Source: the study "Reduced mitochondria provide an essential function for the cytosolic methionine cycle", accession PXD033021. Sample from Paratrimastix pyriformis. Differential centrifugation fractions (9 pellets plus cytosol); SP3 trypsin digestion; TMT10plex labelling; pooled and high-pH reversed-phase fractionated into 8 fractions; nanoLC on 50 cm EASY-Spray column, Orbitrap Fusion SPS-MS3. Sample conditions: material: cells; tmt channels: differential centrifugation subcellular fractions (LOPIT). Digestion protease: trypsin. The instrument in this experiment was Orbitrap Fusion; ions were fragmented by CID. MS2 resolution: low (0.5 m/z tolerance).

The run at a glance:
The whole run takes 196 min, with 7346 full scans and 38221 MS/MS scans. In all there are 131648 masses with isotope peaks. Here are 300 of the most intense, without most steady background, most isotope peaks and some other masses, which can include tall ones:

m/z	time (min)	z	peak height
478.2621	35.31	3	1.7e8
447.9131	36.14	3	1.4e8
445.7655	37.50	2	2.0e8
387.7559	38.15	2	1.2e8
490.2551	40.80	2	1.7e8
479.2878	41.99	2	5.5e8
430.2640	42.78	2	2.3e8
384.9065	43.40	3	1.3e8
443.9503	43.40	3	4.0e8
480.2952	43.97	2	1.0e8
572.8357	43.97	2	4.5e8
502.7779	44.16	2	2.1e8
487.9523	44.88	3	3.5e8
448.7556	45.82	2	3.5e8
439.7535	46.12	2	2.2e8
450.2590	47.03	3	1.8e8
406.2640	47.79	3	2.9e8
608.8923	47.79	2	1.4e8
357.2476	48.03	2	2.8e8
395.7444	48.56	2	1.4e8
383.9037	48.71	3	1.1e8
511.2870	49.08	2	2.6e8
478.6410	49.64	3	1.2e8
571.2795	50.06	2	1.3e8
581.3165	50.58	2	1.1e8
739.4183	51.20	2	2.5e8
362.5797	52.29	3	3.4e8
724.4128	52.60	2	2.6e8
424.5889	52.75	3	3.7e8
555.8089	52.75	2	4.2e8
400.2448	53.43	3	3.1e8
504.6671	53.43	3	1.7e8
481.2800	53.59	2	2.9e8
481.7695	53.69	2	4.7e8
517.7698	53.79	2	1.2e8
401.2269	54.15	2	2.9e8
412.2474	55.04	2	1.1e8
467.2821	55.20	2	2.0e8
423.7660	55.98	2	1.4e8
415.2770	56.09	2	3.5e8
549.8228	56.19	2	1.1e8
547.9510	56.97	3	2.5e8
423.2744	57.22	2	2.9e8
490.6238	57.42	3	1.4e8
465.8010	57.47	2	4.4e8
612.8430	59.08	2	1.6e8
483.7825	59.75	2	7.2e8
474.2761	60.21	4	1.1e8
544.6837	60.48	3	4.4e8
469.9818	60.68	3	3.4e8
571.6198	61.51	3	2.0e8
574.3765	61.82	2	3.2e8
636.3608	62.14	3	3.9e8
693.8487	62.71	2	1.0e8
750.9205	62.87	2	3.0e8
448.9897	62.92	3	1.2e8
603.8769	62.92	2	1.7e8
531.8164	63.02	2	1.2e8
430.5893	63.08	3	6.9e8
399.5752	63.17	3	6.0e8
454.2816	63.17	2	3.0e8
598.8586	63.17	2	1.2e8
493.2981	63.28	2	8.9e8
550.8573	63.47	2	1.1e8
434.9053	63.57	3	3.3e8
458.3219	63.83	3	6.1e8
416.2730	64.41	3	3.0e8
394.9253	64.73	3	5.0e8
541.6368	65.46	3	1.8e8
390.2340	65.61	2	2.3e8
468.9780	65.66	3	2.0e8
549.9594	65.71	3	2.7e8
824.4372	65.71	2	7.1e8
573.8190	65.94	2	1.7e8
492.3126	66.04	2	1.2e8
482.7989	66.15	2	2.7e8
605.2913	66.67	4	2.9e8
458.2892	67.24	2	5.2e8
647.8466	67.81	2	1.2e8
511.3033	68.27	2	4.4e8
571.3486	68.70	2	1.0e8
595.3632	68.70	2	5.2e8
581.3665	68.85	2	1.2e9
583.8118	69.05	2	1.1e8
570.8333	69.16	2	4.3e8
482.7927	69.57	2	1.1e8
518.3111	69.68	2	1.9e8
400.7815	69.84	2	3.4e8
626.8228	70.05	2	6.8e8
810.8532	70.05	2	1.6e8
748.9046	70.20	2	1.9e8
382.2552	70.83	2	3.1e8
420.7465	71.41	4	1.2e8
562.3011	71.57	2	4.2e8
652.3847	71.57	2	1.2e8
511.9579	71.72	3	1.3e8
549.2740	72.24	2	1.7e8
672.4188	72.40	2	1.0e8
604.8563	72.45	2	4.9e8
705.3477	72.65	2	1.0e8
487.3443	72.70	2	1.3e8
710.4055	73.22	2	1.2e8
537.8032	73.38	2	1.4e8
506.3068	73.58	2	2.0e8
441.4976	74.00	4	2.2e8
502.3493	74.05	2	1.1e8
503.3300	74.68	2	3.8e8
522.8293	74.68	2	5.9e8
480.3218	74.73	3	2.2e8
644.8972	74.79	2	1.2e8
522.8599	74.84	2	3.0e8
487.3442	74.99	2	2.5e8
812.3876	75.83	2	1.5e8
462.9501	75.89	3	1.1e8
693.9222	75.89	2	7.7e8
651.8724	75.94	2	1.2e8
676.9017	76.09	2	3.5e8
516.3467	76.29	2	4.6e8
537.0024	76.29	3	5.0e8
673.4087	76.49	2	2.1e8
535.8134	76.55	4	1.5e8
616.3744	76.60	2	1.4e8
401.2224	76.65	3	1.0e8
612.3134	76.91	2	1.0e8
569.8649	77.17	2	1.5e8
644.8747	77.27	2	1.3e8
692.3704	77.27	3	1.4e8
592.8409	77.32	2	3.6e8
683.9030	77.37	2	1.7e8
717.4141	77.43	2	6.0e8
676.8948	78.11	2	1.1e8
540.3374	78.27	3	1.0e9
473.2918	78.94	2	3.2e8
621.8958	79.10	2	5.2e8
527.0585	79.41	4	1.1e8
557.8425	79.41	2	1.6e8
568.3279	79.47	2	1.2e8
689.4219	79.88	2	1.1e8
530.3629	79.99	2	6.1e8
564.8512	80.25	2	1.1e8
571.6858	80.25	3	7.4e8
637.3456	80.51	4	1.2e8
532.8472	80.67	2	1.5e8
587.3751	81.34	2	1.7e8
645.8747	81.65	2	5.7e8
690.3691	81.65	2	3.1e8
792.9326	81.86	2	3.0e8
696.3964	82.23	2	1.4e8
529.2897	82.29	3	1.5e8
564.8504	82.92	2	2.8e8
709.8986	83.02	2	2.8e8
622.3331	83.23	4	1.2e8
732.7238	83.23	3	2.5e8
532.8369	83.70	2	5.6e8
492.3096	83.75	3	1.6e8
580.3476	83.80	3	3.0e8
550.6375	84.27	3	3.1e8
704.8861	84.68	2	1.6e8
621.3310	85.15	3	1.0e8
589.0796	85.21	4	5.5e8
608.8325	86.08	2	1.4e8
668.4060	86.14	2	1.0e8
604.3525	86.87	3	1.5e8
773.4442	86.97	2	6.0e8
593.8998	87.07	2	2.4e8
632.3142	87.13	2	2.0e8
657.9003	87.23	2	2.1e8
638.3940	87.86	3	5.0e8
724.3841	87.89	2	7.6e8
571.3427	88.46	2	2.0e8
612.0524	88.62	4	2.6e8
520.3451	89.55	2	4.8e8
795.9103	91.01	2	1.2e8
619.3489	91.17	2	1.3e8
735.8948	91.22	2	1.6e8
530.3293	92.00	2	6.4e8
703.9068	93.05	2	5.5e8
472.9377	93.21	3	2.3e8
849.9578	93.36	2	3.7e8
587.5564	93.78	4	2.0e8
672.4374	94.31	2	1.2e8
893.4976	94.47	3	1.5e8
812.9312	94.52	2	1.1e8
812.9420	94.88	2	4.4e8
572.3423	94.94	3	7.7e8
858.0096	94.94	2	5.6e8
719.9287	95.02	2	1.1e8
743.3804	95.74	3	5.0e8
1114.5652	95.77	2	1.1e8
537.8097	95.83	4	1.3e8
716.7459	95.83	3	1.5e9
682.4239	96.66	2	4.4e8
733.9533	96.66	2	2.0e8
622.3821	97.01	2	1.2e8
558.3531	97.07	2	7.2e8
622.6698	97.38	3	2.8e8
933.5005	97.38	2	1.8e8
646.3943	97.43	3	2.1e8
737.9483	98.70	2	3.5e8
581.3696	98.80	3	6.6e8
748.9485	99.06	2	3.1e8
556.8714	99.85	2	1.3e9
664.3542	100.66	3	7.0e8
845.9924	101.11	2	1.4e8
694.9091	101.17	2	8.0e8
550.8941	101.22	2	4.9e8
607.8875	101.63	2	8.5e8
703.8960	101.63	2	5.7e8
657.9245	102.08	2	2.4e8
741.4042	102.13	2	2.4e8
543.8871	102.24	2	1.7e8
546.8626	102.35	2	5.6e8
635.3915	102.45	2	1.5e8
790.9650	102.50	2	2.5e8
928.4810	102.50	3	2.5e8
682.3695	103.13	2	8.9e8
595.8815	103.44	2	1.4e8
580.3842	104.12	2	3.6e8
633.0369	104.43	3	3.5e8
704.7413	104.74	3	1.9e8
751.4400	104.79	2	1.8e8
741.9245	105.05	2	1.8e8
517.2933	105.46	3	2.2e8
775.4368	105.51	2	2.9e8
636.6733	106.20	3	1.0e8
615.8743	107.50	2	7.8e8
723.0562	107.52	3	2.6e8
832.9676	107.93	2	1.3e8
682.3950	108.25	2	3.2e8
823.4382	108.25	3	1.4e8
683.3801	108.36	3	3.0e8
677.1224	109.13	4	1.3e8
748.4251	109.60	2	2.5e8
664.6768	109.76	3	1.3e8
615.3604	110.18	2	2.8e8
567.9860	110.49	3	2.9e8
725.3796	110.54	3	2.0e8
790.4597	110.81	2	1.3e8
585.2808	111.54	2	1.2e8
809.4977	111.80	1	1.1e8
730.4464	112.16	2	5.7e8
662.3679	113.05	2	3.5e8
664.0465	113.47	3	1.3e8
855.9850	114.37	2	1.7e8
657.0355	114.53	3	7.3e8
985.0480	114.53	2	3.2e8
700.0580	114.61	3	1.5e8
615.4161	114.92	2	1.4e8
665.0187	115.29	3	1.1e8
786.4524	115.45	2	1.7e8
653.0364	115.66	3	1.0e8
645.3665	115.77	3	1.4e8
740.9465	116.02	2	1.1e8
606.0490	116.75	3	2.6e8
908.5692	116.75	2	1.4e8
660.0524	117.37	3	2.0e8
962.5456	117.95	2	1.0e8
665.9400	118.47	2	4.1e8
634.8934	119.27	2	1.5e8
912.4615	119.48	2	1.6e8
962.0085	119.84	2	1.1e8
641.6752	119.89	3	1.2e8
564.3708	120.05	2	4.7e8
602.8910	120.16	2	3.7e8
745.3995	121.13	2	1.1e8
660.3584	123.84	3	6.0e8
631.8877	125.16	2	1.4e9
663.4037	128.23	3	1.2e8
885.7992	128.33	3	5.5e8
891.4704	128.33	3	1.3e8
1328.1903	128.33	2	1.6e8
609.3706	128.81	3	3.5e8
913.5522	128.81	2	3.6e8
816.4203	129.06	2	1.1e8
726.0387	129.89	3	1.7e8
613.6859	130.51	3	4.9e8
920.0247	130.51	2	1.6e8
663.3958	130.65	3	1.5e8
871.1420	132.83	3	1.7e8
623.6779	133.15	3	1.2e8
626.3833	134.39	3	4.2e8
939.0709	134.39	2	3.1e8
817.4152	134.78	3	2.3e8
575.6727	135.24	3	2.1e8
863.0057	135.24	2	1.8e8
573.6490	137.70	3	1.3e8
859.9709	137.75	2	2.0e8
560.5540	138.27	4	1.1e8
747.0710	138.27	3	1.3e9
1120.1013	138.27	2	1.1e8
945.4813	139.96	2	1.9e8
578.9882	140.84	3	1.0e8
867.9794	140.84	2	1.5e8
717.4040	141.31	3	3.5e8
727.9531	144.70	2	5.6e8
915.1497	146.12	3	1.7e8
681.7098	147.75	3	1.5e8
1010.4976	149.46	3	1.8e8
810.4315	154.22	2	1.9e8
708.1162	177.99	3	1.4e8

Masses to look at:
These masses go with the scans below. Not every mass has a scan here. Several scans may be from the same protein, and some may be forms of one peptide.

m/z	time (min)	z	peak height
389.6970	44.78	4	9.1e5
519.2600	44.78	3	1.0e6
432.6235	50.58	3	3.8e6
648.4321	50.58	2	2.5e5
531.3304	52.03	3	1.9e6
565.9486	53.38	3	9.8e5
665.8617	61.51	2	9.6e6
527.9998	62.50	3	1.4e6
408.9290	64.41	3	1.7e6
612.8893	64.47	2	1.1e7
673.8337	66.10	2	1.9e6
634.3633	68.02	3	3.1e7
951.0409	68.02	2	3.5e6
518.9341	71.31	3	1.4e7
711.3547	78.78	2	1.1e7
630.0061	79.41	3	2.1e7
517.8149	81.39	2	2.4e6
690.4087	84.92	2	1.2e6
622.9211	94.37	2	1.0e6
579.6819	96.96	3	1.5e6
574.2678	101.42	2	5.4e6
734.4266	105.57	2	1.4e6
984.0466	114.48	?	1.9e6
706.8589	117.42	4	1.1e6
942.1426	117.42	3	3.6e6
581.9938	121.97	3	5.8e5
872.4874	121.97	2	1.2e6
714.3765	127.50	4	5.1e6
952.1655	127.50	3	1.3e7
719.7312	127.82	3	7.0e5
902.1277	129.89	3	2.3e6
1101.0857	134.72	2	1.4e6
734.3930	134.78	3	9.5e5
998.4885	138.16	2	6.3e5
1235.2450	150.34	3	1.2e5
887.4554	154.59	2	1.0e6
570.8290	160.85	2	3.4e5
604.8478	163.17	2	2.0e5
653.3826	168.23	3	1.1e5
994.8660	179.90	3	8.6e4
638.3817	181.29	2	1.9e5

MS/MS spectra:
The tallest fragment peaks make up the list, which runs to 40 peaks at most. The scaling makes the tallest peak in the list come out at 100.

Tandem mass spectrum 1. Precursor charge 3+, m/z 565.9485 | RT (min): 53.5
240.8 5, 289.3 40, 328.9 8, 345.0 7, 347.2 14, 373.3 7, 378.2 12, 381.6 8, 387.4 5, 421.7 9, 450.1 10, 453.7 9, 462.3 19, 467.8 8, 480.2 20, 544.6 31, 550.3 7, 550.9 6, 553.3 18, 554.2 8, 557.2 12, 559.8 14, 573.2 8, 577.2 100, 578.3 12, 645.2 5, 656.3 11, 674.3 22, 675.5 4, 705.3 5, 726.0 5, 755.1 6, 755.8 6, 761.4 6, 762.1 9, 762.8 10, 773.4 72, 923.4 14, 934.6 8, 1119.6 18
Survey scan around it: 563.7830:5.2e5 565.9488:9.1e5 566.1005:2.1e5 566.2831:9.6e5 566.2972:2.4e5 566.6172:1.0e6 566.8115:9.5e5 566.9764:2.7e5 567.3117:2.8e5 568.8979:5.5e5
Peptide call: [TMT6plex]-DVETVC[Carbamidomethyl]GQ[Deamidated]PPHAR, good, 95%
Protein: Membrane-associated protein (PAPYR_1043, A0ABQ8UVC9)
Interpreted peaks: y5 (577.2); b5 (773.4); y5^2 (289.3); b4 (674.3); y4 (480.2); y8^2 or y4-H2O (462.3); b8 (1119.6); y10-H2O^2 (553.3); y8 (923.4); y5 13C (578.3); b4-H2O (656.3); b3 (573.2); y7-H2O^2 (373.3); b12^2 (761.4); b11^2 (726.0); y4^2 (240.8); b4 13C (675.5)

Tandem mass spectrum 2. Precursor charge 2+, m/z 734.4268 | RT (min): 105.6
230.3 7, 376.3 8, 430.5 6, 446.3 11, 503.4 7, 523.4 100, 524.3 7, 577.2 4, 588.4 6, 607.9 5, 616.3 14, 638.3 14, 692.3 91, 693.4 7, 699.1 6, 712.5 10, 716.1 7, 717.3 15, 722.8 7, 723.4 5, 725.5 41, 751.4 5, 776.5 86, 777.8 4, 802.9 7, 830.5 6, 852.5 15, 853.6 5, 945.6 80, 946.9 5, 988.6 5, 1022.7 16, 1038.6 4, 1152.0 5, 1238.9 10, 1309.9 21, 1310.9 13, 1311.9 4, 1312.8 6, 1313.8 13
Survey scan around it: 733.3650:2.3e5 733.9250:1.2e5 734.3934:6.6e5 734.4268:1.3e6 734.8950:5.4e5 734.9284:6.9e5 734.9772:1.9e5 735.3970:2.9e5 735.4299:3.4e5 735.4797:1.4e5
Peptide call: [TMT6plex]-SEGLTIDFK[TMT6plex], firm, 99%
Protein: Membrane-associated protein (PAPYR_1043, A0ABQ8UVC9)
Interpreted peaks: y2 (523.4); b7 (945.6); prec-H2O^2 (725.5); y7 (1022.7); b5 (717.3); y5 (852.5); y3 (638.3); b4 (616.3); b2 (446.3); y1 (376.3); b3 (503.4); y2 13C (524.3); a4 (588.4); b6 (830.5); y4 (751.4); y5 13C (853.6)

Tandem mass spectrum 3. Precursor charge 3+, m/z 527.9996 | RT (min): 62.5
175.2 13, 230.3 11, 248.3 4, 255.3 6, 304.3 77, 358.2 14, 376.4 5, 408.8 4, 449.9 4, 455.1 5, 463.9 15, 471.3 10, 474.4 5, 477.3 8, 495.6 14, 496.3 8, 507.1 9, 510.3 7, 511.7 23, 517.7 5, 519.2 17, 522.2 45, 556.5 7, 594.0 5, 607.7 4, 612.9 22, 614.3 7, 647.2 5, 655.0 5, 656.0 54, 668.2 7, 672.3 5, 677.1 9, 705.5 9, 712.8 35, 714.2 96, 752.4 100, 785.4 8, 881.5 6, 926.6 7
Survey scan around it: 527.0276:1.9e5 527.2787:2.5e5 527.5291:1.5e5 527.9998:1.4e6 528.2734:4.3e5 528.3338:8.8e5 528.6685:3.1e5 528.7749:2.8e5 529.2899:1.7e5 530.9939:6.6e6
Peptide call: [TMT6plex]-QIGQPSLK[TMT6plex]PR, tentative, 55%
Protein: Ribosomal protein L1 (PAPYR_10299, A0ABQ8UA40), if the peptide is right
Interpreted peaks: b8^2 (656.0); prec-H2O^3 (522.2); y9^2 (612.9); y7-NH3^2 or y7-H2O^2 (519.2); y6^2 (463.9); b1 (358.2); y1 (175.2); b2 (471.3); b7^2 (477.3); b3-H2O (510.3); y6 (926.6); y8^2 (556.5); y2-NH3 (255.3)

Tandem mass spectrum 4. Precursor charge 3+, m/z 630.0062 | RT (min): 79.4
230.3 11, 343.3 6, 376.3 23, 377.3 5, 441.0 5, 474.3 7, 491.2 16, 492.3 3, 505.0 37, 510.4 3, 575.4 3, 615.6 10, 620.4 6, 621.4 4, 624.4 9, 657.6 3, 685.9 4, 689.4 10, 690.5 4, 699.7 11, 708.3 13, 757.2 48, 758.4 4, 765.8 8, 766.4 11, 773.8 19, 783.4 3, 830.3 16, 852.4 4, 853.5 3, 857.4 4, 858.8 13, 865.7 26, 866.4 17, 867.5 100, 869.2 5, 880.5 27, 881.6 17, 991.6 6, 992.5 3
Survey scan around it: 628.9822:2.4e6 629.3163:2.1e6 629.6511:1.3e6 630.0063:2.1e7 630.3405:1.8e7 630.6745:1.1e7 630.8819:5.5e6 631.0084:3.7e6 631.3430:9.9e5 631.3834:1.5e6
Peptide call: [TMT6plex]-LMTNYRPYEDK[TMT6plex], firm, 99%
Protein: Ribosomal protein L1 (PAPYR_10299, A0ABQ8UA40)
Interpreted peaks: b10^2 (757.2); b6^2 (505.0); y5 (880.5); y1 (376.3); y10^2 (773.8); y5 13C (881.6); y2 (491.2); y9^2 (708.3); b9^2 (699.7); y4-NH3 (766.4); b4 (689.4); prec-H2O^3 (624.4); y3 (620.4); b6-NH3 (991.6); b1 (343.3); y5^2 (441.0); y1 13C (377.3); b5 (852.4); y2 13C (492.3); b6-NH3 13C (992.5); y4 (783.4); y8^2 (657.6); b3 (575.4)

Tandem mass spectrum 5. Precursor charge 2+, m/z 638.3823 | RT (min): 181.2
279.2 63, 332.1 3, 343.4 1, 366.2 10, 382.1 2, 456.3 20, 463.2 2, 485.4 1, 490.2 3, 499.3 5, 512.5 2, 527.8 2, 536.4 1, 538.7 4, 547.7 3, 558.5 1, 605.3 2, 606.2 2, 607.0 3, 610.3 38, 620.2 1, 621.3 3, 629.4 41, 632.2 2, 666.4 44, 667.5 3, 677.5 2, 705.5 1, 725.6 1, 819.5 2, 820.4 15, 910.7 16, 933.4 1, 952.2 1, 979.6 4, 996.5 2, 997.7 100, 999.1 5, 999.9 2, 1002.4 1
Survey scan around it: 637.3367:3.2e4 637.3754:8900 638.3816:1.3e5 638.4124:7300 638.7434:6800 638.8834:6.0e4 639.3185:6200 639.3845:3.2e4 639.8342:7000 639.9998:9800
Peptide call: [TMT6plex]-IIPLPFSPY, firm, 99%
Protein: Ribosomal protein L1 (PAPYR_10299, A0ABQ8UA40)
Interpreted peaks: b7 (997.7); y2 (279.2); b4 (666.4); prec-H2O^2 (629.4); y5 (610.3); b2 (456.3); b6 (910.7); y7 (820.4); y3 (366.2); b7-H2O (979.6); b4 13C (667.5)

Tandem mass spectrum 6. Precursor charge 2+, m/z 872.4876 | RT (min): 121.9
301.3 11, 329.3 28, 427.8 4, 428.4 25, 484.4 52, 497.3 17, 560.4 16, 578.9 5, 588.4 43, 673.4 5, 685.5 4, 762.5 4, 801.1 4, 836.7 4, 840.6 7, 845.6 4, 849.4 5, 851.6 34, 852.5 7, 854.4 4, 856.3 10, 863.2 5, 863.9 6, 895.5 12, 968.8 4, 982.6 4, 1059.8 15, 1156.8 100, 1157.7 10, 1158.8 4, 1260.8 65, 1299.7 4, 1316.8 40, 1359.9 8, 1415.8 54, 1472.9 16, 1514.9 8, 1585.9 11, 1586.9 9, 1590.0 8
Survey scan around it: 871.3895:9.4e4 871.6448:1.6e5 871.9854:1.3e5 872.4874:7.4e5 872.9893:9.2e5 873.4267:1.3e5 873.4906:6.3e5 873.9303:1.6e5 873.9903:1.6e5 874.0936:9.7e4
Peptide call: [TMT6plex]-VVC[Carbamidomethyl]PPISYDVLPR, firm, 99%
Protein: Membrane-associated protein (PAPYR_1043, A0ABQ8UVC9)
Interpreted peaks: y10 (1156.8); b9 (1260.8); y12 (1415.8); y4 (484.4); b3 (588.4); y11 (1316.8); b1 (329.3); b2 (428.4); a3 (560.4); b11 (1472.9); y9 (1059.8); b6 (895.5); a1 (301.3); y10 13C (1157.7); b10 (1359.9); y7 (849.4); y10^2 (578.9); y6 (762.5); b7 (982.6); b4 (685.5); y11-NH3 (1299.7)

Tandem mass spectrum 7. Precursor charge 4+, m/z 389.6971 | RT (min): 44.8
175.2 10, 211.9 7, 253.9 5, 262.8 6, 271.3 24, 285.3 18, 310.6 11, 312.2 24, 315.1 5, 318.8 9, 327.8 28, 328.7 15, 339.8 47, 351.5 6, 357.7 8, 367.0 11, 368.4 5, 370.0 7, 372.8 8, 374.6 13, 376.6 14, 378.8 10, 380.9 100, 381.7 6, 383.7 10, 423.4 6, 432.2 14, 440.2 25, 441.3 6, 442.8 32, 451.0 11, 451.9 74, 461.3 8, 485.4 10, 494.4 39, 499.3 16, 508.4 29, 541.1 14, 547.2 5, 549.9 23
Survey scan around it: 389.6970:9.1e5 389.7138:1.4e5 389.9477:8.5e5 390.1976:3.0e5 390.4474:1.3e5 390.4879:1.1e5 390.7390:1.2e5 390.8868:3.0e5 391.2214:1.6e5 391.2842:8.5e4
Peptide call: [TMT6plex]-MAHSMDLTQHR, firm, 99%
Protein: Membrane-associated protein (PAPYR_1043, A0ABQ8UVC9)
Interpreted peaks: b6^2 (451.9); y8^2 (494.4); b6-H2O^2 (442.8); b7^2 (508.4); y5^2 (327.8); y3 (440.2); y2 (312.2); y4^2 (271.3); b8-H2O^2 (549.9); b3^2 (285.3); b7-H2O^2 (499.3); b2 (432.2); y1 (175.2); y3 13C (441.3)

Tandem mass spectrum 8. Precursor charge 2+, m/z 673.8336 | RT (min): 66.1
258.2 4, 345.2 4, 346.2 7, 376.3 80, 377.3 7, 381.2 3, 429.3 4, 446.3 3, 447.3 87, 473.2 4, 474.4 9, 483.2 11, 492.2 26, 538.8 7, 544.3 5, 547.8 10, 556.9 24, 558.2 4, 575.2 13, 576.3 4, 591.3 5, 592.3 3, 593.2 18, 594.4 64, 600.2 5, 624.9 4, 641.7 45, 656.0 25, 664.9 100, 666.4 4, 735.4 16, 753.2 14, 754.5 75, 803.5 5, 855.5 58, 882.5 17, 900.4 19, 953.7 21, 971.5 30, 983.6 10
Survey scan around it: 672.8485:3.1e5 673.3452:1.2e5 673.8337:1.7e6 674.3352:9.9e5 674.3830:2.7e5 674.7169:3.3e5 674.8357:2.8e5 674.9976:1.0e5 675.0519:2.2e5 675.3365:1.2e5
Peptide call: FSEQTC[Carbamidomethyl]FAK[TMT6plex], firm, 99%
Protein: Membrane-associated protein (PAPYR_1043, A0ABQ8UVC9)
Interpreted peaks: prec-H2O^2 (664.9); y2 (447.3); y1 (376.3); y4 (754.5); y3 (594.4); y5 (855.5); b8 (971.5); b4 (492.2); y7^2 (556.9); b7 (900.4); b5 (593.2); b6-H2O (735.4); b6 (753.2); b5-H2O (575.2); y6-H2O^2 (483.2); y6 (983.6); y7-H2O^2 (547.8); b4-H2O (474.4); b3-H2O (346.2); y1 13C (377.3); y8-H2O^2 (591.3); y2-H2O (429.3)

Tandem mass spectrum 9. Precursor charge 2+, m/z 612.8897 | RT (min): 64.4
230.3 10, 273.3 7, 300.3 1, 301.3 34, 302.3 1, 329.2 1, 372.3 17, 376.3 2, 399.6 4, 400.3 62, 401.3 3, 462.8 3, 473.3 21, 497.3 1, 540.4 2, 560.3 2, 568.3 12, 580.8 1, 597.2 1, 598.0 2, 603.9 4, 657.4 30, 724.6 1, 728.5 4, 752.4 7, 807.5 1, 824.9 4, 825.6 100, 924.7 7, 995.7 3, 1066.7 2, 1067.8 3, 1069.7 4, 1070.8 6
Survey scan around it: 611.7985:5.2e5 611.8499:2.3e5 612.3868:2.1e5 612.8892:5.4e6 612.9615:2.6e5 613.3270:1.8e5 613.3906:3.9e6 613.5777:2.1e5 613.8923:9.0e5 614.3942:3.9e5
Peptide call: [TMT6plex]-AVPAPSPK[TMT6plex], firm, 99%
Protein: Ribosomal protein L1 (PAPYR_10299, A0ABQ8UA40)
Interpreted peaks: y6 (825.6); b2 (400.3); b1 (301.3); y4 (657.4); y2 (473.3); a2 (372.3); b4 (568.3); a1 (273.3); y7 (924.7); b6 (752.4); prec-H2O^2 (603.9); y5 (728.5); y7^2 (462.8); b2 13C (401.3); y3 (560.3); y1 (376.3); b3 (497.3); y6-H2O (807.5)

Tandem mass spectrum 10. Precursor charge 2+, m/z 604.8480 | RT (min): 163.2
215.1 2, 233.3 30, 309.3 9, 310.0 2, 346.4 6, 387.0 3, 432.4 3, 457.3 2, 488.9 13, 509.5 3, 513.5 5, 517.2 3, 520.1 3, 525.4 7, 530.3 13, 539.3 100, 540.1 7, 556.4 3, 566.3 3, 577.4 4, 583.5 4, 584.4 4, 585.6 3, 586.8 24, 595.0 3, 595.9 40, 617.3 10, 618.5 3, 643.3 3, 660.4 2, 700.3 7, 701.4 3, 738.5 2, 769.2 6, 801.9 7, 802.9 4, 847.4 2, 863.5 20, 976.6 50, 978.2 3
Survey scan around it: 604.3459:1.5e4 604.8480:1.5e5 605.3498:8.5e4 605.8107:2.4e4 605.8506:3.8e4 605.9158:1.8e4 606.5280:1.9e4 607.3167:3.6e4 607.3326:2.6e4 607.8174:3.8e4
Peptide call: [TMT6plex]-INWGYITL, firm, 99%
Protein: Glutaminase A (PAPYR_4130, A0ABQ8UPV1)
Interpreted peaks: b6 (976.6); prec-H2O^2 (595.9); y2 (233.3); b5 (863.5); b4 (700.3); y3 (346.4); b3 (643.3); b4 13C (701.4); y5 (566.3); y4 (509.5); y2-H2O (215.1); b2 (457.3)

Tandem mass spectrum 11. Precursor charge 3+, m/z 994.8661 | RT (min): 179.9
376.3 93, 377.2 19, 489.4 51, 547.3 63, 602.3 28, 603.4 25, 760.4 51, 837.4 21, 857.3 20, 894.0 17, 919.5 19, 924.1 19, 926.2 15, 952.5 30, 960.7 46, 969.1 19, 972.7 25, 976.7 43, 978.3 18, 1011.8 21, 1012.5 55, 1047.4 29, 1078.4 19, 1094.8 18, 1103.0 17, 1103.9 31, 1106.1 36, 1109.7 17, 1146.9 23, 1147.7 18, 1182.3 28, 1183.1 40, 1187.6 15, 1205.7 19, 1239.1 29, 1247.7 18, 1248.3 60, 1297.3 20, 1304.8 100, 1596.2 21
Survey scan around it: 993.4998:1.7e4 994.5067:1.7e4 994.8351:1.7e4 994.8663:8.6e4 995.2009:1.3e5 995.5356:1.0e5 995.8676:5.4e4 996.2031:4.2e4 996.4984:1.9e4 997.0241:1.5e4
Peptide call: [TMT6plex]-AFVPQTNEAFC[Carbamidomethyl]VWNESLSALLK[TMT6plex], good, 90%
Protein: Activating signal cointegrator complex subunit 2 (PAPYR_3510, A0ABQ8UNR8)
Interpreted peaks: y1 (376.3); b3 (547.3); b15^2 (1012.5); y2 (489.4); y5 (760.4); y7 (960.7); y17^2 (1106.1); b20-H2O^2 or b20-NH3^2 (1239.1); y3 or y9^2 (602.3); y1 13C (377.2); b20^2 (1247.7); b17-H2O^2 (1103.0); b9 (1187.6)

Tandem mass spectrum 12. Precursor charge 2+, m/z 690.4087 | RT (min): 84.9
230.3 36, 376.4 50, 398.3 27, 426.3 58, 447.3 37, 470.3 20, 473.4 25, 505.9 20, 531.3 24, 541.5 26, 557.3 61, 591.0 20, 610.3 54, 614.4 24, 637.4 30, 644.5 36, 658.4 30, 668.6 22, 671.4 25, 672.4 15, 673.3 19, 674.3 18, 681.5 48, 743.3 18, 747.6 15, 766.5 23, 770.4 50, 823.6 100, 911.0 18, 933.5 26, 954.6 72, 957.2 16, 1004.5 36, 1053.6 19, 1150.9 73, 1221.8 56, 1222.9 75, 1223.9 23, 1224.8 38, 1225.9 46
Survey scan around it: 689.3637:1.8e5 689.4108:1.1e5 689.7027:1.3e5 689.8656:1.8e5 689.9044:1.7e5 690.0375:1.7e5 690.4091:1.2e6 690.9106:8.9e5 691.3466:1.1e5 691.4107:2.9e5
Peptide call: [TMT6plex]-PVMGGVYAK[TMT6plex], firm, 99%
Protein: Glutaminase A (PAPYR_4130, A0ABQ8UPV1)
Interpreted peaks: y6 (823.6); y7 (954.6); b3 (557.3); b2 (426.3); y3 (610.3); y1 (376.4); b6 (770.4); prec-H2O^2 (681.5); y2 (447.3); b8 (1004.5); a2 (398.3); b7 (933.5); b5 (671.4); b4 (614.4); y5 (766.5); y8 (1053.6)

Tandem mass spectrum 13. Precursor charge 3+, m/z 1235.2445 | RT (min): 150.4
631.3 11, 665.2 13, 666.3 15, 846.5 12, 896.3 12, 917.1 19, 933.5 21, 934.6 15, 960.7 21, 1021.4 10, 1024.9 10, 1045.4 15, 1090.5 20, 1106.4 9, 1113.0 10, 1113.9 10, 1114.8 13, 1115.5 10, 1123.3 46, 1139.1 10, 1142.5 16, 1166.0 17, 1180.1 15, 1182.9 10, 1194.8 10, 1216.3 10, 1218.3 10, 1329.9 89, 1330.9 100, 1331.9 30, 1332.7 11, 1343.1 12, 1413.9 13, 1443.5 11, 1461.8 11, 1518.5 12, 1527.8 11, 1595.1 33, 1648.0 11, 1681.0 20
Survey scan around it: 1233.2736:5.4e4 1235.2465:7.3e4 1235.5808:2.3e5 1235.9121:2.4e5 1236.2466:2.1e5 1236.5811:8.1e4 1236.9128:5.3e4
Peptide call: YNSGTFGGNFPSLALESESVDAMPAEVSSQLTANGR, good, 90%
Protein: Membrane-associated protein (PAPYR_1043, A0ABQ8UVC9)
Interpreted peaks: y13 or y26^2 (1329.9); y9 (933.5); y18^2 (917.1); b11 (1142.5); b10 (1045.4); y9 13C (934.6); y8 (846.5); y6 (631.3); y20^2 (1024.9)

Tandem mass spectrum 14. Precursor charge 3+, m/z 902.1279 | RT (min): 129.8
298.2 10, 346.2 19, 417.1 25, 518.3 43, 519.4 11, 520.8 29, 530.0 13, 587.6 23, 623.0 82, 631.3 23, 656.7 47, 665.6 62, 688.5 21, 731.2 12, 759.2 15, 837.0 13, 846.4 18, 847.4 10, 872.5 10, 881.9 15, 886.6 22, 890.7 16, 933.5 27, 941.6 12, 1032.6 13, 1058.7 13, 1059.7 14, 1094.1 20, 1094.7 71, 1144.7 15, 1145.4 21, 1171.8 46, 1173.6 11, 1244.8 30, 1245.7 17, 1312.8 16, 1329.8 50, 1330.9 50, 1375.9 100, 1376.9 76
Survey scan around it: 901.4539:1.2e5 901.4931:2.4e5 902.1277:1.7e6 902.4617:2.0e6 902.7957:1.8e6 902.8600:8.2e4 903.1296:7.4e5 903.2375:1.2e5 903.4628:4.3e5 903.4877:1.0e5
Against scan 13, the neutral mass is about 999.35 Da lighter. The peaks in common include that scan's y6, y8 and y9.
Peptide call: [TMT6plex]-LALESESVDAMPAEVSSQLTANGR, firm, 99%
Protein: Membrane-associated protein (PAPYR_1043, A0ABQ8UVC9)
Interpreted peaks: b11 (1375.9); b10^2 (623.0); b11 13C (1376.9); y13^2 (665.6); y13 13C (1330.9); y13 (1329.8); b4 or y13-H2O^2 (656.7); y5 (518.3); b10 (1244.8); y9 (933.5); y4 (417.1); b9^2 (587.6); y6 (631.3); b15^2 (886.6); b11^2 (688.5); b19^2 (1094.1); y3 (346.2); y8 (846.4); b10 13C (1245.7); y13-NH3 (1312.8); b20^2 or y11-NH3 (1144.7); b14^2 (837.0); b8 (1058.7); b8^2 (530.0); y10 (1032.6); y14^2 (731.2); b7-H2O (941.6); b9 (1173.6); y5 13C (519.4); y8 13C (847.4); b6 (872.5)

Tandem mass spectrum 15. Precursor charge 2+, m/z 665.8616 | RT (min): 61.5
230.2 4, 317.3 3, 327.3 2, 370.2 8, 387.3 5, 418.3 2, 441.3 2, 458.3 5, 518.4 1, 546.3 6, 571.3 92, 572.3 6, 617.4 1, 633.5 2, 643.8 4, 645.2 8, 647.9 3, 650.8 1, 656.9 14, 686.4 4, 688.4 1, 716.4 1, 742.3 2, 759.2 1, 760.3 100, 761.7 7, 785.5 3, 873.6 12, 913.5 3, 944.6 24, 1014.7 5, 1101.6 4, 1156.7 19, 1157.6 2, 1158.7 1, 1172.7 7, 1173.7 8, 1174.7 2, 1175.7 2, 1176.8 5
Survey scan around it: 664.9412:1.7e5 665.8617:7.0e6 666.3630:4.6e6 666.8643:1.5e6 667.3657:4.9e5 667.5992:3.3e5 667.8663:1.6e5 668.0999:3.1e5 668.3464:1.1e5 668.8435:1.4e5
Peptide call: [TMT6plex]-STQVDIAPDR, firm, 99%
Protein: Membrane-associated protein (PAPYR_1043, A0ABQ8UVC9)
Interpreted peaks: b5 (760.3); y5 (571.3); b7 (944.6); b9 (1156.7); prec-H2O^2 (656.9); b6 (873.6); y3-NH3 (370.2); b4 (645.2); b3 (546.3); y5 13C (572.3); y9 (1014.7); y4 (458.3); y3 (387.3); y6 (686.4); y7 (785.5); b1 (317.3); y8 (913.5); b2 (418.3); b9 13C (1157.6)

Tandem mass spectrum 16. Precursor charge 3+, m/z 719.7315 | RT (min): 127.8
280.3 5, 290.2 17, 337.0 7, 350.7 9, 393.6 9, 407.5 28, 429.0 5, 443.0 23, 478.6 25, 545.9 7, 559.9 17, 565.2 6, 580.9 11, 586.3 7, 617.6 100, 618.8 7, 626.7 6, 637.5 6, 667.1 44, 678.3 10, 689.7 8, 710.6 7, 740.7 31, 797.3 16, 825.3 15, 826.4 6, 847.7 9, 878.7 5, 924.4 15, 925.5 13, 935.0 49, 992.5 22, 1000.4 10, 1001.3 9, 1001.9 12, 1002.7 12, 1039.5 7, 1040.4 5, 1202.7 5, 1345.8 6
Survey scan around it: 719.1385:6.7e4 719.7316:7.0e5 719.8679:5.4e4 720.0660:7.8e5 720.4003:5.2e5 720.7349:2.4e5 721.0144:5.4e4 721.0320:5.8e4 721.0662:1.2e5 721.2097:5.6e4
Peptide call: [TMT6plex]-K[TMT6plex]LLAAYDVFLC[Carbamidomethyl]DDR, firm, 99%
Protein: Ribosomal protein L1 (PAPYR_10299, A0ABQ8UA40)
Interpreted peaks: b7^2 (617.6); b12^2 (935.0); b8^2 (667.1); b9^2 (740.7); b3^2 (407.5); b5^2 (478.6); b4^2 (443.0); b13^2 (992.5); y2 (290.2); b6^2 (559.9); b10^2 (797.3); y7 (924.4); y6 (825.3); y5 (678.3); b2^2 (350.7); y8 (1039.5); y4 (565.2); y6 13C (826.4); y10^2 (637.5); y9 (1202.7); y8 13C (1040.4)

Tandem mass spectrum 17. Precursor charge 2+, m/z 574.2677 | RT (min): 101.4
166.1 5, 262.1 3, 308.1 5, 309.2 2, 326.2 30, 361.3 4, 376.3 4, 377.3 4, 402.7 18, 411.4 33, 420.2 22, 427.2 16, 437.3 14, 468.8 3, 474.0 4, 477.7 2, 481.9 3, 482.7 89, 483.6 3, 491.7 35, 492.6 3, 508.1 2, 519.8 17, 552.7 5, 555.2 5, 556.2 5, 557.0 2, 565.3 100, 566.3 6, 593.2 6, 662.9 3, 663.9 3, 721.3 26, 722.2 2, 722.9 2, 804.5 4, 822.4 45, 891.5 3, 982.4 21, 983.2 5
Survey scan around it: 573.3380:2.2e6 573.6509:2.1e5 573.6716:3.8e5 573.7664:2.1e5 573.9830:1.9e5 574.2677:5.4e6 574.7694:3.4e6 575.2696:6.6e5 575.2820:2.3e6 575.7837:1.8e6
Peptide call: [TMT6plex]-FSEQTC[Carbamidomethyl]F, firm, 99%
Protein: Membrane-associated protein (PAPYR_1043, A0ABQ8UVC9)
Interpreted peaks: b5 (822.4); y2 (326.2); b4 (721.3); b6 (982.4); y3 (427.2); b3 (593.2); y2-H2O (308.1); y1 (166.1); b6 13C (983.2); y4 (555.2); b5-H2O (804.5); b1 (377.3); b4 13C (722.2)

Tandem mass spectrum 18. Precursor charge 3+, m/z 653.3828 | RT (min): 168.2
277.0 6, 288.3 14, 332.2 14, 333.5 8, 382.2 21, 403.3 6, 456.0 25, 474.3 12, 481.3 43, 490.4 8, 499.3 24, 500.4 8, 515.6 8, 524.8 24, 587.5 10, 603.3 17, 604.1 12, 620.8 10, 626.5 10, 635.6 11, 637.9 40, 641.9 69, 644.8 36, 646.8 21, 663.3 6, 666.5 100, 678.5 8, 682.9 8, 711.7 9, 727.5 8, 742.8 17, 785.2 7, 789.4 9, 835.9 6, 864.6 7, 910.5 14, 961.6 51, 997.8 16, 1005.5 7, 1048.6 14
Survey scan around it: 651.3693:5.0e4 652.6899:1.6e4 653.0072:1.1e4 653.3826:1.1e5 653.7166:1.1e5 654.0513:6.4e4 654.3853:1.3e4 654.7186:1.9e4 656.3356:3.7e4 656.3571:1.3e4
Against scan 5, this peptide measures about 682.38 Da heavier. Recurring here: scan 5's b4, b6 and b7. Shifted by that mass: scan 5's y2 to 961.6 (y8 here), y3 to 1048.6 (y9 here).
Peptide call: [TMT6plex]-IIPLPFSPYNLADLR, firm, 99%
Protein: Ribosomal protein L1 (PAPYR_10299, A0ABQ8UA40)
Interpreted peaks: b4 (666.5); y8 (961.6); y8^2 (481.3); y11-H2O^2 (637.9); b6^2 (456.0); y9^2 (524.8); b7^2 (499.3); b7 (997.8); y9 (1048.6); b6 (910.5); y2 (288.3); y4 (474.3); y5 (587.5); b7-H2O^2 (490.4); y7 (864.6); y3 (403.3)

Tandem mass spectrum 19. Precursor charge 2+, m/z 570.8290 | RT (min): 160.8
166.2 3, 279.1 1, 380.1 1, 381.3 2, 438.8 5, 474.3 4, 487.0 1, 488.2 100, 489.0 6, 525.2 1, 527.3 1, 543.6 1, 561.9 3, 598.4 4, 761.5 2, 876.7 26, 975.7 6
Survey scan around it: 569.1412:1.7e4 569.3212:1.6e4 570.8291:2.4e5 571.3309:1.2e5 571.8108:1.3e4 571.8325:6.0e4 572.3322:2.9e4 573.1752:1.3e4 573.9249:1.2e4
Peptide call: [TMT6plex]-LLAAYDVF, firm, 99%
Protein: Ribosomal protein L1 (PAPYR_10299, A0ABQ8UA40)
Interpreted peaks: b6 (876.7); b7 (975.7); b4 (598.4); prec-H2O^2 (561.9); y1 (166.2); b5 (761.5)

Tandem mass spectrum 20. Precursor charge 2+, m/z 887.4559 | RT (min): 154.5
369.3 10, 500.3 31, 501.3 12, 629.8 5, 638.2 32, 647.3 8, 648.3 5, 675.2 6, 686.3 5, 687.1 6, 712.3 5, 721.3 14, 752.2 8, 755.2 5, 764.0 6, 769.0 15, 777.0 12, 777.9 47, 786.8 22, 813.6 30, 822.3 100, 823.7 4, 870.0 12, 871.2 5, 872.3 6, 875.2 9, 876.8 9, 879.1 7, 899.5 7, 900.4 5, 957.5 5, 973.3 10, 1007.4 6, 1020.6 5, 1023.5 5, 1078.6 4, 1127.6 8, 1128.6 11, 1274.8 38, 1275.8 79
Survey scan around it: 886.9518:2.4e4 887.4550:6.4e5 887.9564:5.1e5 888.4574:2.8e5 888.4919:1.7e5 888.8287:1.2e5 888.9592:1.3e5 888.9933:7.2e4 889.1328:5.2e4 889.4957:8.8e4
Peptide call: [TMT6plex]-YNSGTFGGNFPSLAL, fair, 80%
Protein: Membrane-associated protein (PAPYR_1043, A0ABQ8UVC9), if the peptide is right
Interpreted peaks: b10 (1274.8); y5 (500.3); y5 13C (501.3); y9 (875.2); b9 (1127.6); y6 (647.3); b5 (752.2); b6 (899.5)

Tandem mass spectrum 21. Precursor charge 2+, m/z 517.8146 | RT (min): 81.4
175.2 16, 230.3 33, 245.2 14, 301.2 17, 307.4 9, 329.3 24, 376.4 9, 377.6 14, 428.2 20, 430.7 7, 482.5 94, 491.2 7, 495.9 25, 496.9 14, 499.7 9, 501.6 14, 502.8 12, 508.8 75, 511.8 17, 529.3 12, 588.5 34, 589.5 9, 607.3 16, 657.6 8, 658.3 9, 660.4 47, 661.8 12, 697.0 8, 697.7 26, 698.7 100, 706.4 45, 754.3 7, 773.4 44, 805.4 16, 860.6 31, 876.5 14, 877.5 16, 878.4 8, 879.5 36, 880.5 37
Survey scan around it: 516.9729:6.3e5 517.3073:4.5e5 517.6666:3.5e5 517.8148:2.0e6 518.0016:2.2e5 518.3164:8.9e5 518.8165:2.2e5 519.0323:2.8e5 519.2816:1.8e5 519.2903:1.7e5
Peptide call: [TMT6plex]-VVTMLSR, firm, 99%
Protein: Ribosomal protein L1 (PAPYR_10299, A0ABQ8UA40)
Interpreted peaks: prec-H2O^2 (508.8); b4 (660.4); y6 (706.4); b5 (773.4); b6 (860.6); b1 (329.3); b2 (428.2); a1 (301.2); y5 (607.3); y1 (175.2); b3 (529.3)

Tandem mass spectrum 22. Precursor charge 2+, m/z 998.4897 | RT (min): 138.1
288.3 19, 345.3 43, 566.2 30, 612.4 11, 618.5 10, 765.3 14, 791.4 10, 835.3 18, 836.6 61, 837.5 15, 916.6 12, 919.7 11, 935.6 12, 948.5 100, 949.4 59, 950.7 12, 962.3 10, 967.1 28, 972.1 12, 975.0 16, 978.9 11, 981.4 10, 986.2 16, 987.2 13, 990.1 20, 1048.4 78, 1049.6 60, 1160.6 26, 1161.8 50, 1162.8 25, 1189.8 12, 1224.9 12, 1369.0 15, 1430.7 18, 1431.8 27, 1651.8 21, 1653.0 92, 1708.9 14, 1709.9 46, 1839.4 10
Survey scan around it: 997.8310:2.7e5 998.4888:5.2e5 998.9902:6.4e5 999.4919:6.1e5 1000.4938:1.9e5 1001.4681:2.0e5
Peptide call: [TMT6plex]-N[Deamidated]LC[Carbamidomethyl]FAPDLPGDYDLR, firm, 99%
Protein: Membrane-associated protein (PAPYR_1043, A0ABQ8UVC9)
Interpreted peaks: y8 (948.5); b7 (1048.4); b5 (836.6); y8 13C (949.4); b8 (1161.8); b1 (345.3); y4 (566.2); y10 (1160.6); b8 13C (1162.8); y14 (1651.8); y2 (288.3); b11 (1430.7); y7 (835.3); b5 13C (837.5); b4 (765.3); b13 (1708.9); b6-NH3 (916.6); b3 (618.5)

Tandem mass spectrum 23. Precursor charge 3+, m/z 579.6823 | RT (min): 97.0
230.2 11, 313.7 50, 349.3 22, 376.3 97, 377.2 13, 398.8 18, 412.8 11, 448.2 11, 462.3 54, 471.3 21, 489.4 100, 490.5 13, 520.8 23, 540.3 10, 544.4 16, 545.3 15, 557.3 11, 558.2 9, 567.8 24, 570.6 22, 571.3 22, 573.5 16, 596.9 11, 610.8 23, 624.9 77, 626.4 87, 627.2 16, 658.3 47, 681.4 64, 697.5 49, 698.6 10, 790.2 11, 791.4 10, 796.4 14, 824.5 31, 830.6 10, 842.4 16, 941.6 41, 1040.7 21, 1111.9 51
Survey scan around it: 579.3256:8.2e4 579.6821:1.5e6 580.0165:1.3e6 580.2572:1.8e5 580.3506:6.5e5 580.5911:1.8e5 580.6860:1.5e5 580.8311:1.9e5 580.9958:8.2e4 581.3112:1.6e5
Peptide call: [TMT6plex]-EGELPSVVAHLK[TMT6plex], firm, 99%
Protein: Ribosomal protein L1 (PAPYR_10299, A0ABQ8UA40)
Interpreted peaks: y2 (489.4); y1 (376.3); y3 (626.4); b10^2 (624.9); b11^2 (681.4); b7-H2O^2 (462.3); y3^2 (313.7); y4 (697.5); b4 (658.3); b7 (941.6); b6-H2O (824.5); b8^2 (520.8); y4^2 (349.3); b7^2 or y2-H2O (471.3); b8 (1040.7); y5^2 (398.8); b6 (842.4); y3 13C (627.2); y5 (796.4); y1 13C (377.2); y2 13C (490.5); y9^2 (596.9); y6^2 (448.2); b6-H2O^2 (412.8); y4 13C (698.6); y8^2 (540.3)

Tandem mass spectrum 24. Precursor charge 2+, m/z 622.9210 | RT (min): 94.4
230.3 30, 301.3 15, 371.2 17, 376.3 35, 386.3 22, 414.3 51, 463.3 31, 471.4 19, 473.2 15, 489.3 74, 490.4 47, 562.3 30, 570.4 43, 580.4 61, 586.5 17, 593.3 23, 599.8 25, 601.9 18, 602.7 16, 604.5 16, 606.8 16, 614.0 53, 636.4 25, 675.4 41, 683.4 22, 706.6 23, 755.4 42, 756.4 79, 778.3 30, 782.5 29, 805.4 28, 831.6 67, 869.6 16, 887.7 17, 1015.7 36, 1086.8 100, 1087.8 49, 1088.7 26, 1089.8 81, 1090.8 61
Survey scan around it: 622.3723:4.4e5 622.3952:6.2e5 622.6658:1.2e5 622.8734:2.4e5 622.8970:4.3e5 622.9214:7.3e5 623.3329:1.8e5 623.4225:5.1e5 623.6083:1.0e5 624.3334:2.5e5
Peptide call: [TMT6plex]-ALQTLIK[TMT6plex], good, 95%
Protein: Activating signal cointegrator complex subunit 2 (PAPYR_3510, A0ABQ8UNR8)
Interpreted peaks: b5 (756.4); y2 (489.3); y5 (831.6); prec-H2O^2 (614.0); b2 (414.3); y1 (376.3); a2 (386.3); y2-H2O (471.4); b6 (869.6); b1 (301.3)

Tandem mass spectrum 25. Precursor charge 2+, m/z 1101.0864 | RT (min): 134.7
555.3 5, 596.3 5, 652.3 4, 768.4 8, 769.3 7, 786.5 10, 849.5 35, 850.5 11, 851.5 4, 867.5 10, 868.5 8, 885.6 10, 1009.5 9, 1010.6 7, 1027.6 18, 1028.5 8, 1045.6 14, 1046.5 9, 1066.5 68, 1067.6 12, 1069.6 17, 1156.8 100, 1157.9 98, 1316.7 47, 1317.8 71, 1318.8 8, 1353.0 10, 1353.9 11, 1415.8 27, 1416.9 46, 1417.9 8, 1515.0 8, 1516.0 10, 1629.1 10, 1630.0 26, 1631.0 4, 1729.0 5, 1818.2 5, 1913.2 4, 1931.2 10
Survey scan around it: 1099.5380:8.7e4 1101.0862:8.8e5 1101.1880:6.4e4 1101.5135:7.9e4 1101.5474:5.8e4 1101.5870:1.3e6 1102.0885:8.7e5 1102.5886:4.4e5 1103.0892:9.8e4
Relative to scan 6, the neutral mass is about 457.20 Da heavier. Shared peaks include scan 6's y7, y10, y11 and y12. Shifted by that mass: that scan's b1 to 786.5 (b8 here), b2 to 885.6 (b9 here), b3 to 1045.6 (b10 here), b6 to 1353.0 (b13 here).
Peptide call: TASLTVNVVC[Carbamidomethyl]PPISYDVLPR, good, 90%
Protein: Membrane-associated protein (PAPYR_1043, A0ABQ8UVC9)
Interpreted peaks: y10 (1156.8); y11 (1316.7); y7 (849.5); y12 (1415.8); b10-H2O (1027.6); b10 (1045.6); y7 13C (850.5); b8 (786.5); b13 (1353.0); b9-H2O (867.5); b9 (885.6); y14 (1629.1); b10 13C (1046.5); y13 (1515.0); b6-H2O (555.3); b18-NH3 (1913.2)

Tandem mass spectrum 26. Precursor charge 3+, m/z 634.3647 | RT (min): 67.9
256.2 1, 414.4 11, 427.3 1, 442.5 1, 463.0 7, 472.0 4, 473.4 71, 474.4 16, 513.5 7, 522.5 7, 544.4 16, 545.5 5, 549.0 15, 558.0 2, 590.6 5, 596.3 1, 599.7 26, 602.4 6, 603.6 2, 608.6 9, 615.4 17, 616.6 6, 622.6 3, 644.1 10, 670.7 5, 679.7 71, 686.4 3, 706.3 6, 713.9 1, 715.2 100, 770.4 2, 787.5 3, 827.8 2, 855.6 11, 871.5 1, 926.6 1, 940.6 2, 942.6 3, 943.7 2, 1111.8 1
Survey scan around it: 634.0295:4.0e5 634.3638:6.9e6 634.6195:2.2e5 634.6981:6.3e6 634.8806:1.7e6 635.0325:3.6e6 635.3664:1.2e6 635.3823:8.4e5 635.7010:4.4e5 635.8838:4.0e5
Peptide call: [TMT6plex]-ETAAPATATATAAAPK[TMT6plex], firm, 99%
Protein: Ribosomal protein L1 (PAPYR_10299, A0ABQ8UA40)
Interpreted peaks: b14^2 (715.2); y2 (473.4); b13^2 (679.7); b11-H2O^2 (599.7); y4 (615.4); y2 13C (474.4); y3 (544.4); b10-H2O^2 (549.0); b12^2 (644.1); b11^2 (608.6); b9^2 (522.5); b8-H2O^2 (463.0); y4 13C (616.6); b4 (602.4); y3 13C (545.5); b8 (942.6); y6 (787.5); y5 (686.4); b4 13C (603.6); b8 13C (943.7); b6 (770.4); b7 (871.5)

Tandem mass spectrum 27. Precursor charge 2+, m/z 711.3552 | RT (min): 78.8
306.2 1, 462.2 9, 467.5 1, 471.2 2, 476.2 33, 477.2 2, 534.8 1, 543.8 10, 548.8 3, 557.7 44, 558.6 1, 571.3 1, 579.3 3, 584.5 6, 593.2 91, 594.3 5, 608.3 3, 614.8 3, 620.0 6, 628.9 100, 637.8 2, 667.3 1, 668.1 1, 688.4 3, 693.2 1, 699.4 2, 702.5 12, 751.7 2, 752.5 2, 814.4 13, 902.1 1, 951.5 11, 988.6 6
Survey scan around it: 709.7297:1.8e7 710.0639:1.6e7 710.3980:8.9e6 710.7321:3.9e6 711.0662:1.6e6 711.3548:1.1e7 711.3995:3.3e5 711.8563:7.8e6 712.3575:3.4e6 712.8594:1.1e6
Peptide call: [TMT6plex]-INNQDHYAAF, firm, 99%
Protein: Membrane-associated protein (PAPYR_1043, A0ABQ8UVC9)
Interpreted peaks: b9^2 (628.9); b8^2 (593.2); b7^2 (557.7); b6^2 (476.2); b5 (814.4); prec-H2O^2 (702.5); b6 (951.5); y5 (608.3); b4 (699.4); y4 (471.2); b3 (571.3)

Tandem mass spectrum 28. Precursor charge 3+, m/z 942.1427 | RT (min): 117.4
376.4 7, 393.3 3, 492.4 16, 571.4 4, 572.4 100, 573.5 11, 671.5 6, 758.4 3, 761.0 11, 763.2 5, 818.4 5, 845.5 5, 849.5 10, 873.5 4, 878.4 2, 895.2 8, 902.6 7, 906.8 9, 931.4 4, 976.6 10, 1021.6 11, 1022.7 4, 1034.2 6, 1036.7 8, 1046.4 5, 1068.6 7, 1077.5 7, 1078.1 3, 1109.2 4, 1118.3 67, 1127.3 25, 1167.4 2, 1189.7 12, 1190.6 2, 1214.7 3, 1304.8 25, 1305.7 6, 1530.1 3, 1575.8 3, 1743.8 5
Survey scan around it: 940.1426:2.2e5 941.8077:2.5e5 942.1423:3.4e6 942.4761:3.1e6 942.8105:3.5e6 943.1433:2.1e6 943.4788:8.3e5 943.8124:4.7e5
Peptide call: [TMT6plex]-YVPSTEDPADPQC[Carbamidomethyl]VYDSVPVK[TMT6plex], firm, 99%
Protein: Membrane-associated protein (PAPYR_1043, A0ABQ8UVC9)
Interpreted peaks: y3 (572.4); b18-H2O^2 or y18^2 (1118.3); b18^2 (1127.3); b10 (1304.8); b2 (492.4); b9 (1189.7); b7 (1021.6); y11^2 (761.0); y3 13C (573.5); b15^2 (976.6); b6 (906.8); y7 (1036.7); b14^2 (895.2); b17^2 (1077.5); b17-H2O^2 (1068.6); y14^2 (902.6); y1 (376.4); y4 (671.5); b16^2 (1034.2); b10 13C (1305.7); y12^2 (818.4); b3-H2O (571.4); y6 (873.5); b7 13C (1022.7); b1 (393.3); y5 (758.4); y19^2 (1167.4); b9 13C (1190.6)

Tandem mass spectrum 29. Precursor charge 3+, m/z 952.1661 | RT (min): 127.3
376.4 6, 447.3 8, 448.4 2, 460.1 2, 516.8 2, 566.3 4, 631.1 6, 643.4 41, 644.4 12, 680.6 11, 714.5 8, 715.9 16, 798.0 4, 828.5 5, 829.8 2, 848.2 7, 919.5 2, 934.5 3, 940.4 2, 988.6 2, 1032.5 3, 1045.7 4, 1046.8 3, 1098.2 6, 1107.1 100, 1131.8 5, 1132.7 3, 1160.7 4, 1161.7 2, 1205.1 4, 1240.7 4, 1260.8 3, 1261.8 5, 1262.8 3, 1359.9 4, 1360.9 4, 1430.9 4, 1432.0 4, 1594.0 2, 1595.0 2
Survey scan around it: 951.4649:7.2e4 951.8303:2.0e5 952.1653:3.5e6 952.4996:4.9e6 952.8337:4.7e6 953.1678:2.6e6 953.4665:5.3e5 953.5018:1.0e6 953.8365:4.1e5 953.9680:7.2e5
Peptide call: [TMT6plex]-AAQTGNFLVEVAYTDGC[Carbamidomethyl]NAPVAK[TMT6plex], firm, 99%
Protein: Membrane-associated protein (PAPYR_1043, A0ABQ8UVC9)
Interpreted peaks: y4 (643.4); b12^2 (715.9); y4 13C (644.4); b11^2 (680.6); y5 (714.5); y2 (447.3); b14^2 (848.2); y1 (376.4); b9 (1131.8); y10 (1261.8); y6 (828.5); b11 (1359.9); b12 (1430.9); y8 (1045.7); b11 13C (1360.9); y9 (1160.7); b12 13C (1432.0); b9 13C (1132.7); y10 13C (1262.8); y8 13C (1046.8); b8 (1032.5); b10 (1260.8); y13 (1595.0); b7 (919.5); y9 13C (1161.7); b13 (1594.0); y2 13C (448.4); y7 (988.6)

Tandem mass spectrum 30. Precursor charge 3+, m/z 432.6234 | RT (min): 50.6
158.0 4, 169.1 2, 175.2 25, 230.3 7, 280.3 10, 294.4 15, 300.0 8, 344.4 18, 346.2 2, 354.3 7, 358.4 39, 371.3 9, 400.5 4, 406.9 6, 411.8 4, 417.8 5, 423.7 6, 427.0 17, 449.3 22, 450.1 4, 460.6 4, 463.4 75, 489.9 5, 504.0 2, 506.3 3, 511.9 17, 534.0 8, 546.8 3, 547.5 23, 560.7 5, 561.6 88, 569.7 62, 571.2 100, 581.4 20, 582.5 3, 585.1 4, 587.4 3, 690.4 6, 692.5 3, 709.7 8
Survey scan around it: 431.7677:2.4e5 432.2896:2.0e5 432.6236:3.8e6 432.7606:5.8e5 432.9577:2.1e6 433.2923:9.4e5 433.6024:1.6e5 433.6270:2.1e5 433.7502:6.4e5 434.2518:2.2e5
Peptide call: [TMT6plex]-K[TMT6plex]QPIPVR, firm, 99%
Protein: Ribosomal protein L1 (PAPYR_10299, A0ABQ8UA40)
Interpreted peaks: b6^2 (561.6); b4^2 (463.4); b2^2 (358.4); y1 (175.2); y5 (581.4); prec-H2O^3 (427.0); b5^2 (511.9); b1^2 (294.4); y3 (371.3); y6 (709.7); y3-NH3 (354.3); b3^2 (406.9); y5 13C (582.5); b1 (587.4)

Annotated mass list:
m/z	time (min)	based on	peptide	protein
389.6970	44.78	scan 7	[TMT6plex]-MAHSMDLTQHR	Membrane-associated protein (A0ABQ8UVC9)
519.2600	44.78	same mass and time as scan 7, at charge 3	[TMT6plex]-MAHSMDLTQHR	Membrane-associated protein (A0ABQ8UVC9)
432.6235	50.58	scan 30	[TMT6plex]-K[TMT6plex]QPIPVR	Ribosomal protein L1 (A0ABQ8UA40)
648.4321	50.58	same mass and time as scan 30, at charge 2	[TMT6plex]-K[TMT6plex]QPIPVR	Ribosomal protein L1 (A0ABQ8UA40)
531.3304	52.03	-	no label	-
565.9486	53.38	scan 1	[TMT6plex]-DVETVC[Carbamidomethyl]GQ[Deamidated]PPHAR	Membrane-associated protein (A0ABQ8UVC9)
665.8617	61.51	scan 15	[TMT6plex]-STQVDIAPDR	Membrane-associated protein (A0ABQ8UVC9)
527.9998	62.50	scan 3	[TMT6plex]-QIGQPSLK[TMT6plex]PR (uncertain)	Ribosomal protein L1 (A0ABQ8UA40), if the peptide is right
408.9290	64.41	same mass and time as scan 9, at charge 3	[TMT6plex]-AVPAPSPK[TMT6plex]	Ribosomal protein L1 (A0ABQ8UA40)
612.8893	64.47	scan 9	[TMT6plex]-AVPAPSPK[TMT6plex]	Ribosomal protein L1 (A0ABQ8UA40)
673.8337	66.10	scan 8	FSEQTC[Carbamidomethyl]FAK[TMT6plex]	Membrane-associated protein (A0ABQ8UVC9)
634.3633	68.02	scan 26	[TMT6plex]-ETAAPATATATAAAPK[TMT6plex]	Ribosomal protein L1 (A0ABQ8UA40)
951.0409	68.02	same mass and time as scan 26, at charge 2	[TMT6plex]-ETAAPATATATAAAPK[TMT6plex]	Ribosomal protein L1 (A0ABQ8UA40)
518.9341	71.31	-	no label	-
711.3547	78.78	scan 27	[TMT6plex]-INNQDHYAAF	Membrane-associated protein (A0ABQ8UVC9)
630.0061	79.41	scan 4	[TMT6plex]-LMTNYRPYEDK[TMT6plex]	Ribosomal protein L1 (A0ABQ8UA40)
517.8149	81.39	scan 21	[TMT6plex]-VVTMLSR	Ribosomal protein L1 (A0ABQ8UA40)
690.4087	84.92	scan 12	[TMT6plex]-PVMGGVYAK[TMT6plex]	Glutaminase A (A0ABQ8UPV1)
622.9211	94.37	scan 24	[TMT6plex]-ALQTLIK[TMT6plex]	Activating signal cointegrator complex subunit 2 (A0ABQ8UNR8)
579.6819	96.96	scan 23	[TMT6plex]-EGELPSVVAHLK[TMT6plex]	Ribosomal protein L1 (A0ABQ8UA40)
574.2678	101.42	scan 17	[TMT6plex]-FSEQTC[Carbamidomethyl]F	Membrane-associated protein (A0ABQ8UVC9)
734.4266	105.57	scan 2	[TMT6plex]-SEGLTIDFK[TMT6plex]	Membrane-associated protein (A0ABQ8UVC9)
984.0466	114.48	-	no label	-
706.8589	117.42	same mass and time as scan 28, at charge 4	[TMT6plex]-YVPSTEDPADPQC[Carbamidomethyl]VYDSVPVK[TMT6plex]	Membrane-associated protein (A0ABQ8UVC9)
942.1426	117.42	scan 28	[TMT6plex]-YVPSTEDPADPQC[Carbamidomethyl]VYDSVPVK[TMT6plex]	Membrane-associated protein (A0ABQ8UVC9)
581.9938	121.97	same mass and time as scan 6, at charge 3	[TMT6plex]-VVC[Carbamidomethyl]PPISYDVLPR	Membrane-associated protein (A0ABQ8UVC9)
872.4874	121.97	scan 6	[TMT6plex]-VVC[Carbamidomethyl]PPISYDVLPR	Membrane-associated protein (A0ABQ8UVC9)
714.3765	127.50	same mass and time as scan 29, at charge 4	[TMT6plex]-AAQTGNFLVEVAYTDGC[Carbamidomethyl]NAPVAK[TMT6plex]	Membrane-associated protein (A0ABQ8UVC9)
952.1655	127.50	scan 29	[TMT6plex]-AAQTGNFLVEVAYTDGC[Carbamidomethyl]NAPVAK[TMT6plex]	Membrane-associated protein (A0ABQ8UVC9)
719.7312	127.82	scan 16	[TMT6plex]-K[TMT6plex]LLAAYDVFLC[Carbamidomethyl]DDR	Ribosomal protein L1 (A0ABQ8UA40)
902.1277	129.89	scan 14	[TMT6plex]-LALESESVDAMPAEVSSQLTANGR	Membrane-associated protein (A0ABQ8UVC9)
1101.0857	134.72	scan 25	TASLTVNVVC[Carbamidomethyl]PPISYDVLPR	Membrane-associated protein (A0ABQ8UVC9)
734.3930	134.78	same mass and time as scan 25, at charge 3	TASLTVNVVC[Carbamidomethyl]PPISYDVLPR	Membrane-associated protein (A0ABQ8UVC9)
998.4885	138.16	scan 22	[TMT6plex]-N[Deamidated]LC[Carbamidomethyl]FAPDLPGDYDLR	Membrane-associated protein (A0ABQ8UVC9)
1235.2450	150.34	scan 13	YNSGTFGGNFPSLALESESVDAMPAEVSSQLTANGR	Membrane-associated protein (A0ABQ8UVC9)
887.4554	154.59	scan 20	[TMT6plex]-YNSGTFGGNFPSLAL (uncertain)	Membrane-associated protein (A0ABQ8UVC9), if the peptide is right
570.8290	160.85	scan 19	[TMT6plex]-LLAAYDVF	Ribosomal protein L1 (A0ABQ8UA40)
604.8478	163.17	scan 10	[TMT6plex]-INWGYITL	Glutaminase A (A0ABQ8UPV1)
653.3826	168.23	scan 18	[TMT6plex]-IIPLPFSPYNLADLR	Ribosomal protein L1 (A0ABQ8UA40)
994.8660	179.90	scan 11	[TMT6plex]-AFVPQTNEAFC[Carbamidomethyl]VWNESLSALLK[TMT6plex]	Activating signal cointegrator complex subunit 2 (A0ABQ8UNR8)
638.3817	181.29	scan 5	[TMT6plex]-IIPLPFSPY	Ribosomal protein L1 (A0ABQ8UA40)

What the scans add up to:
- Scans 1, 2, 6, 7, 8, 13, 14, 15, 17, 22, 25, 27, 28 and 29: 14 peptides of Membrane-associated protein (PAPYR_1043, A0ABQ8UVC9). These scans cover residues 440-449, 455-464, 468-478, 659-725, 1055-1077, 1186-1205, 1301-1315 and 1323-1343 of its 1609 residues. Scan 20 may belong here too.
- Scans 4, 5, 9, 16, 18, 19, 21, 23, 26 and 30: 10 peptides of Ribosomal protein L1 (PAPYR_10299, A0ABQ8UA40). These scans cover residues 50-64, 96-106, 108-128, 139-145, 167-178, 329-344 and 440-447 of its 531 residues. Scan 3 may belong here too.
- Scans 10 and 12: 2 peptides of Glutaminase A (PAPYR_4130, A0ABQ8UPV1). These scans cover residues 190-197 and 668-676 of its 687 residues.
- Scans 11 and 24: 2 peptides of Activating signal cointegrator complex subunit 2 (PAPYR_3510, A0ABQ8UNR8). These scans cover residues 2-8 and 39-60 of its 727 residues.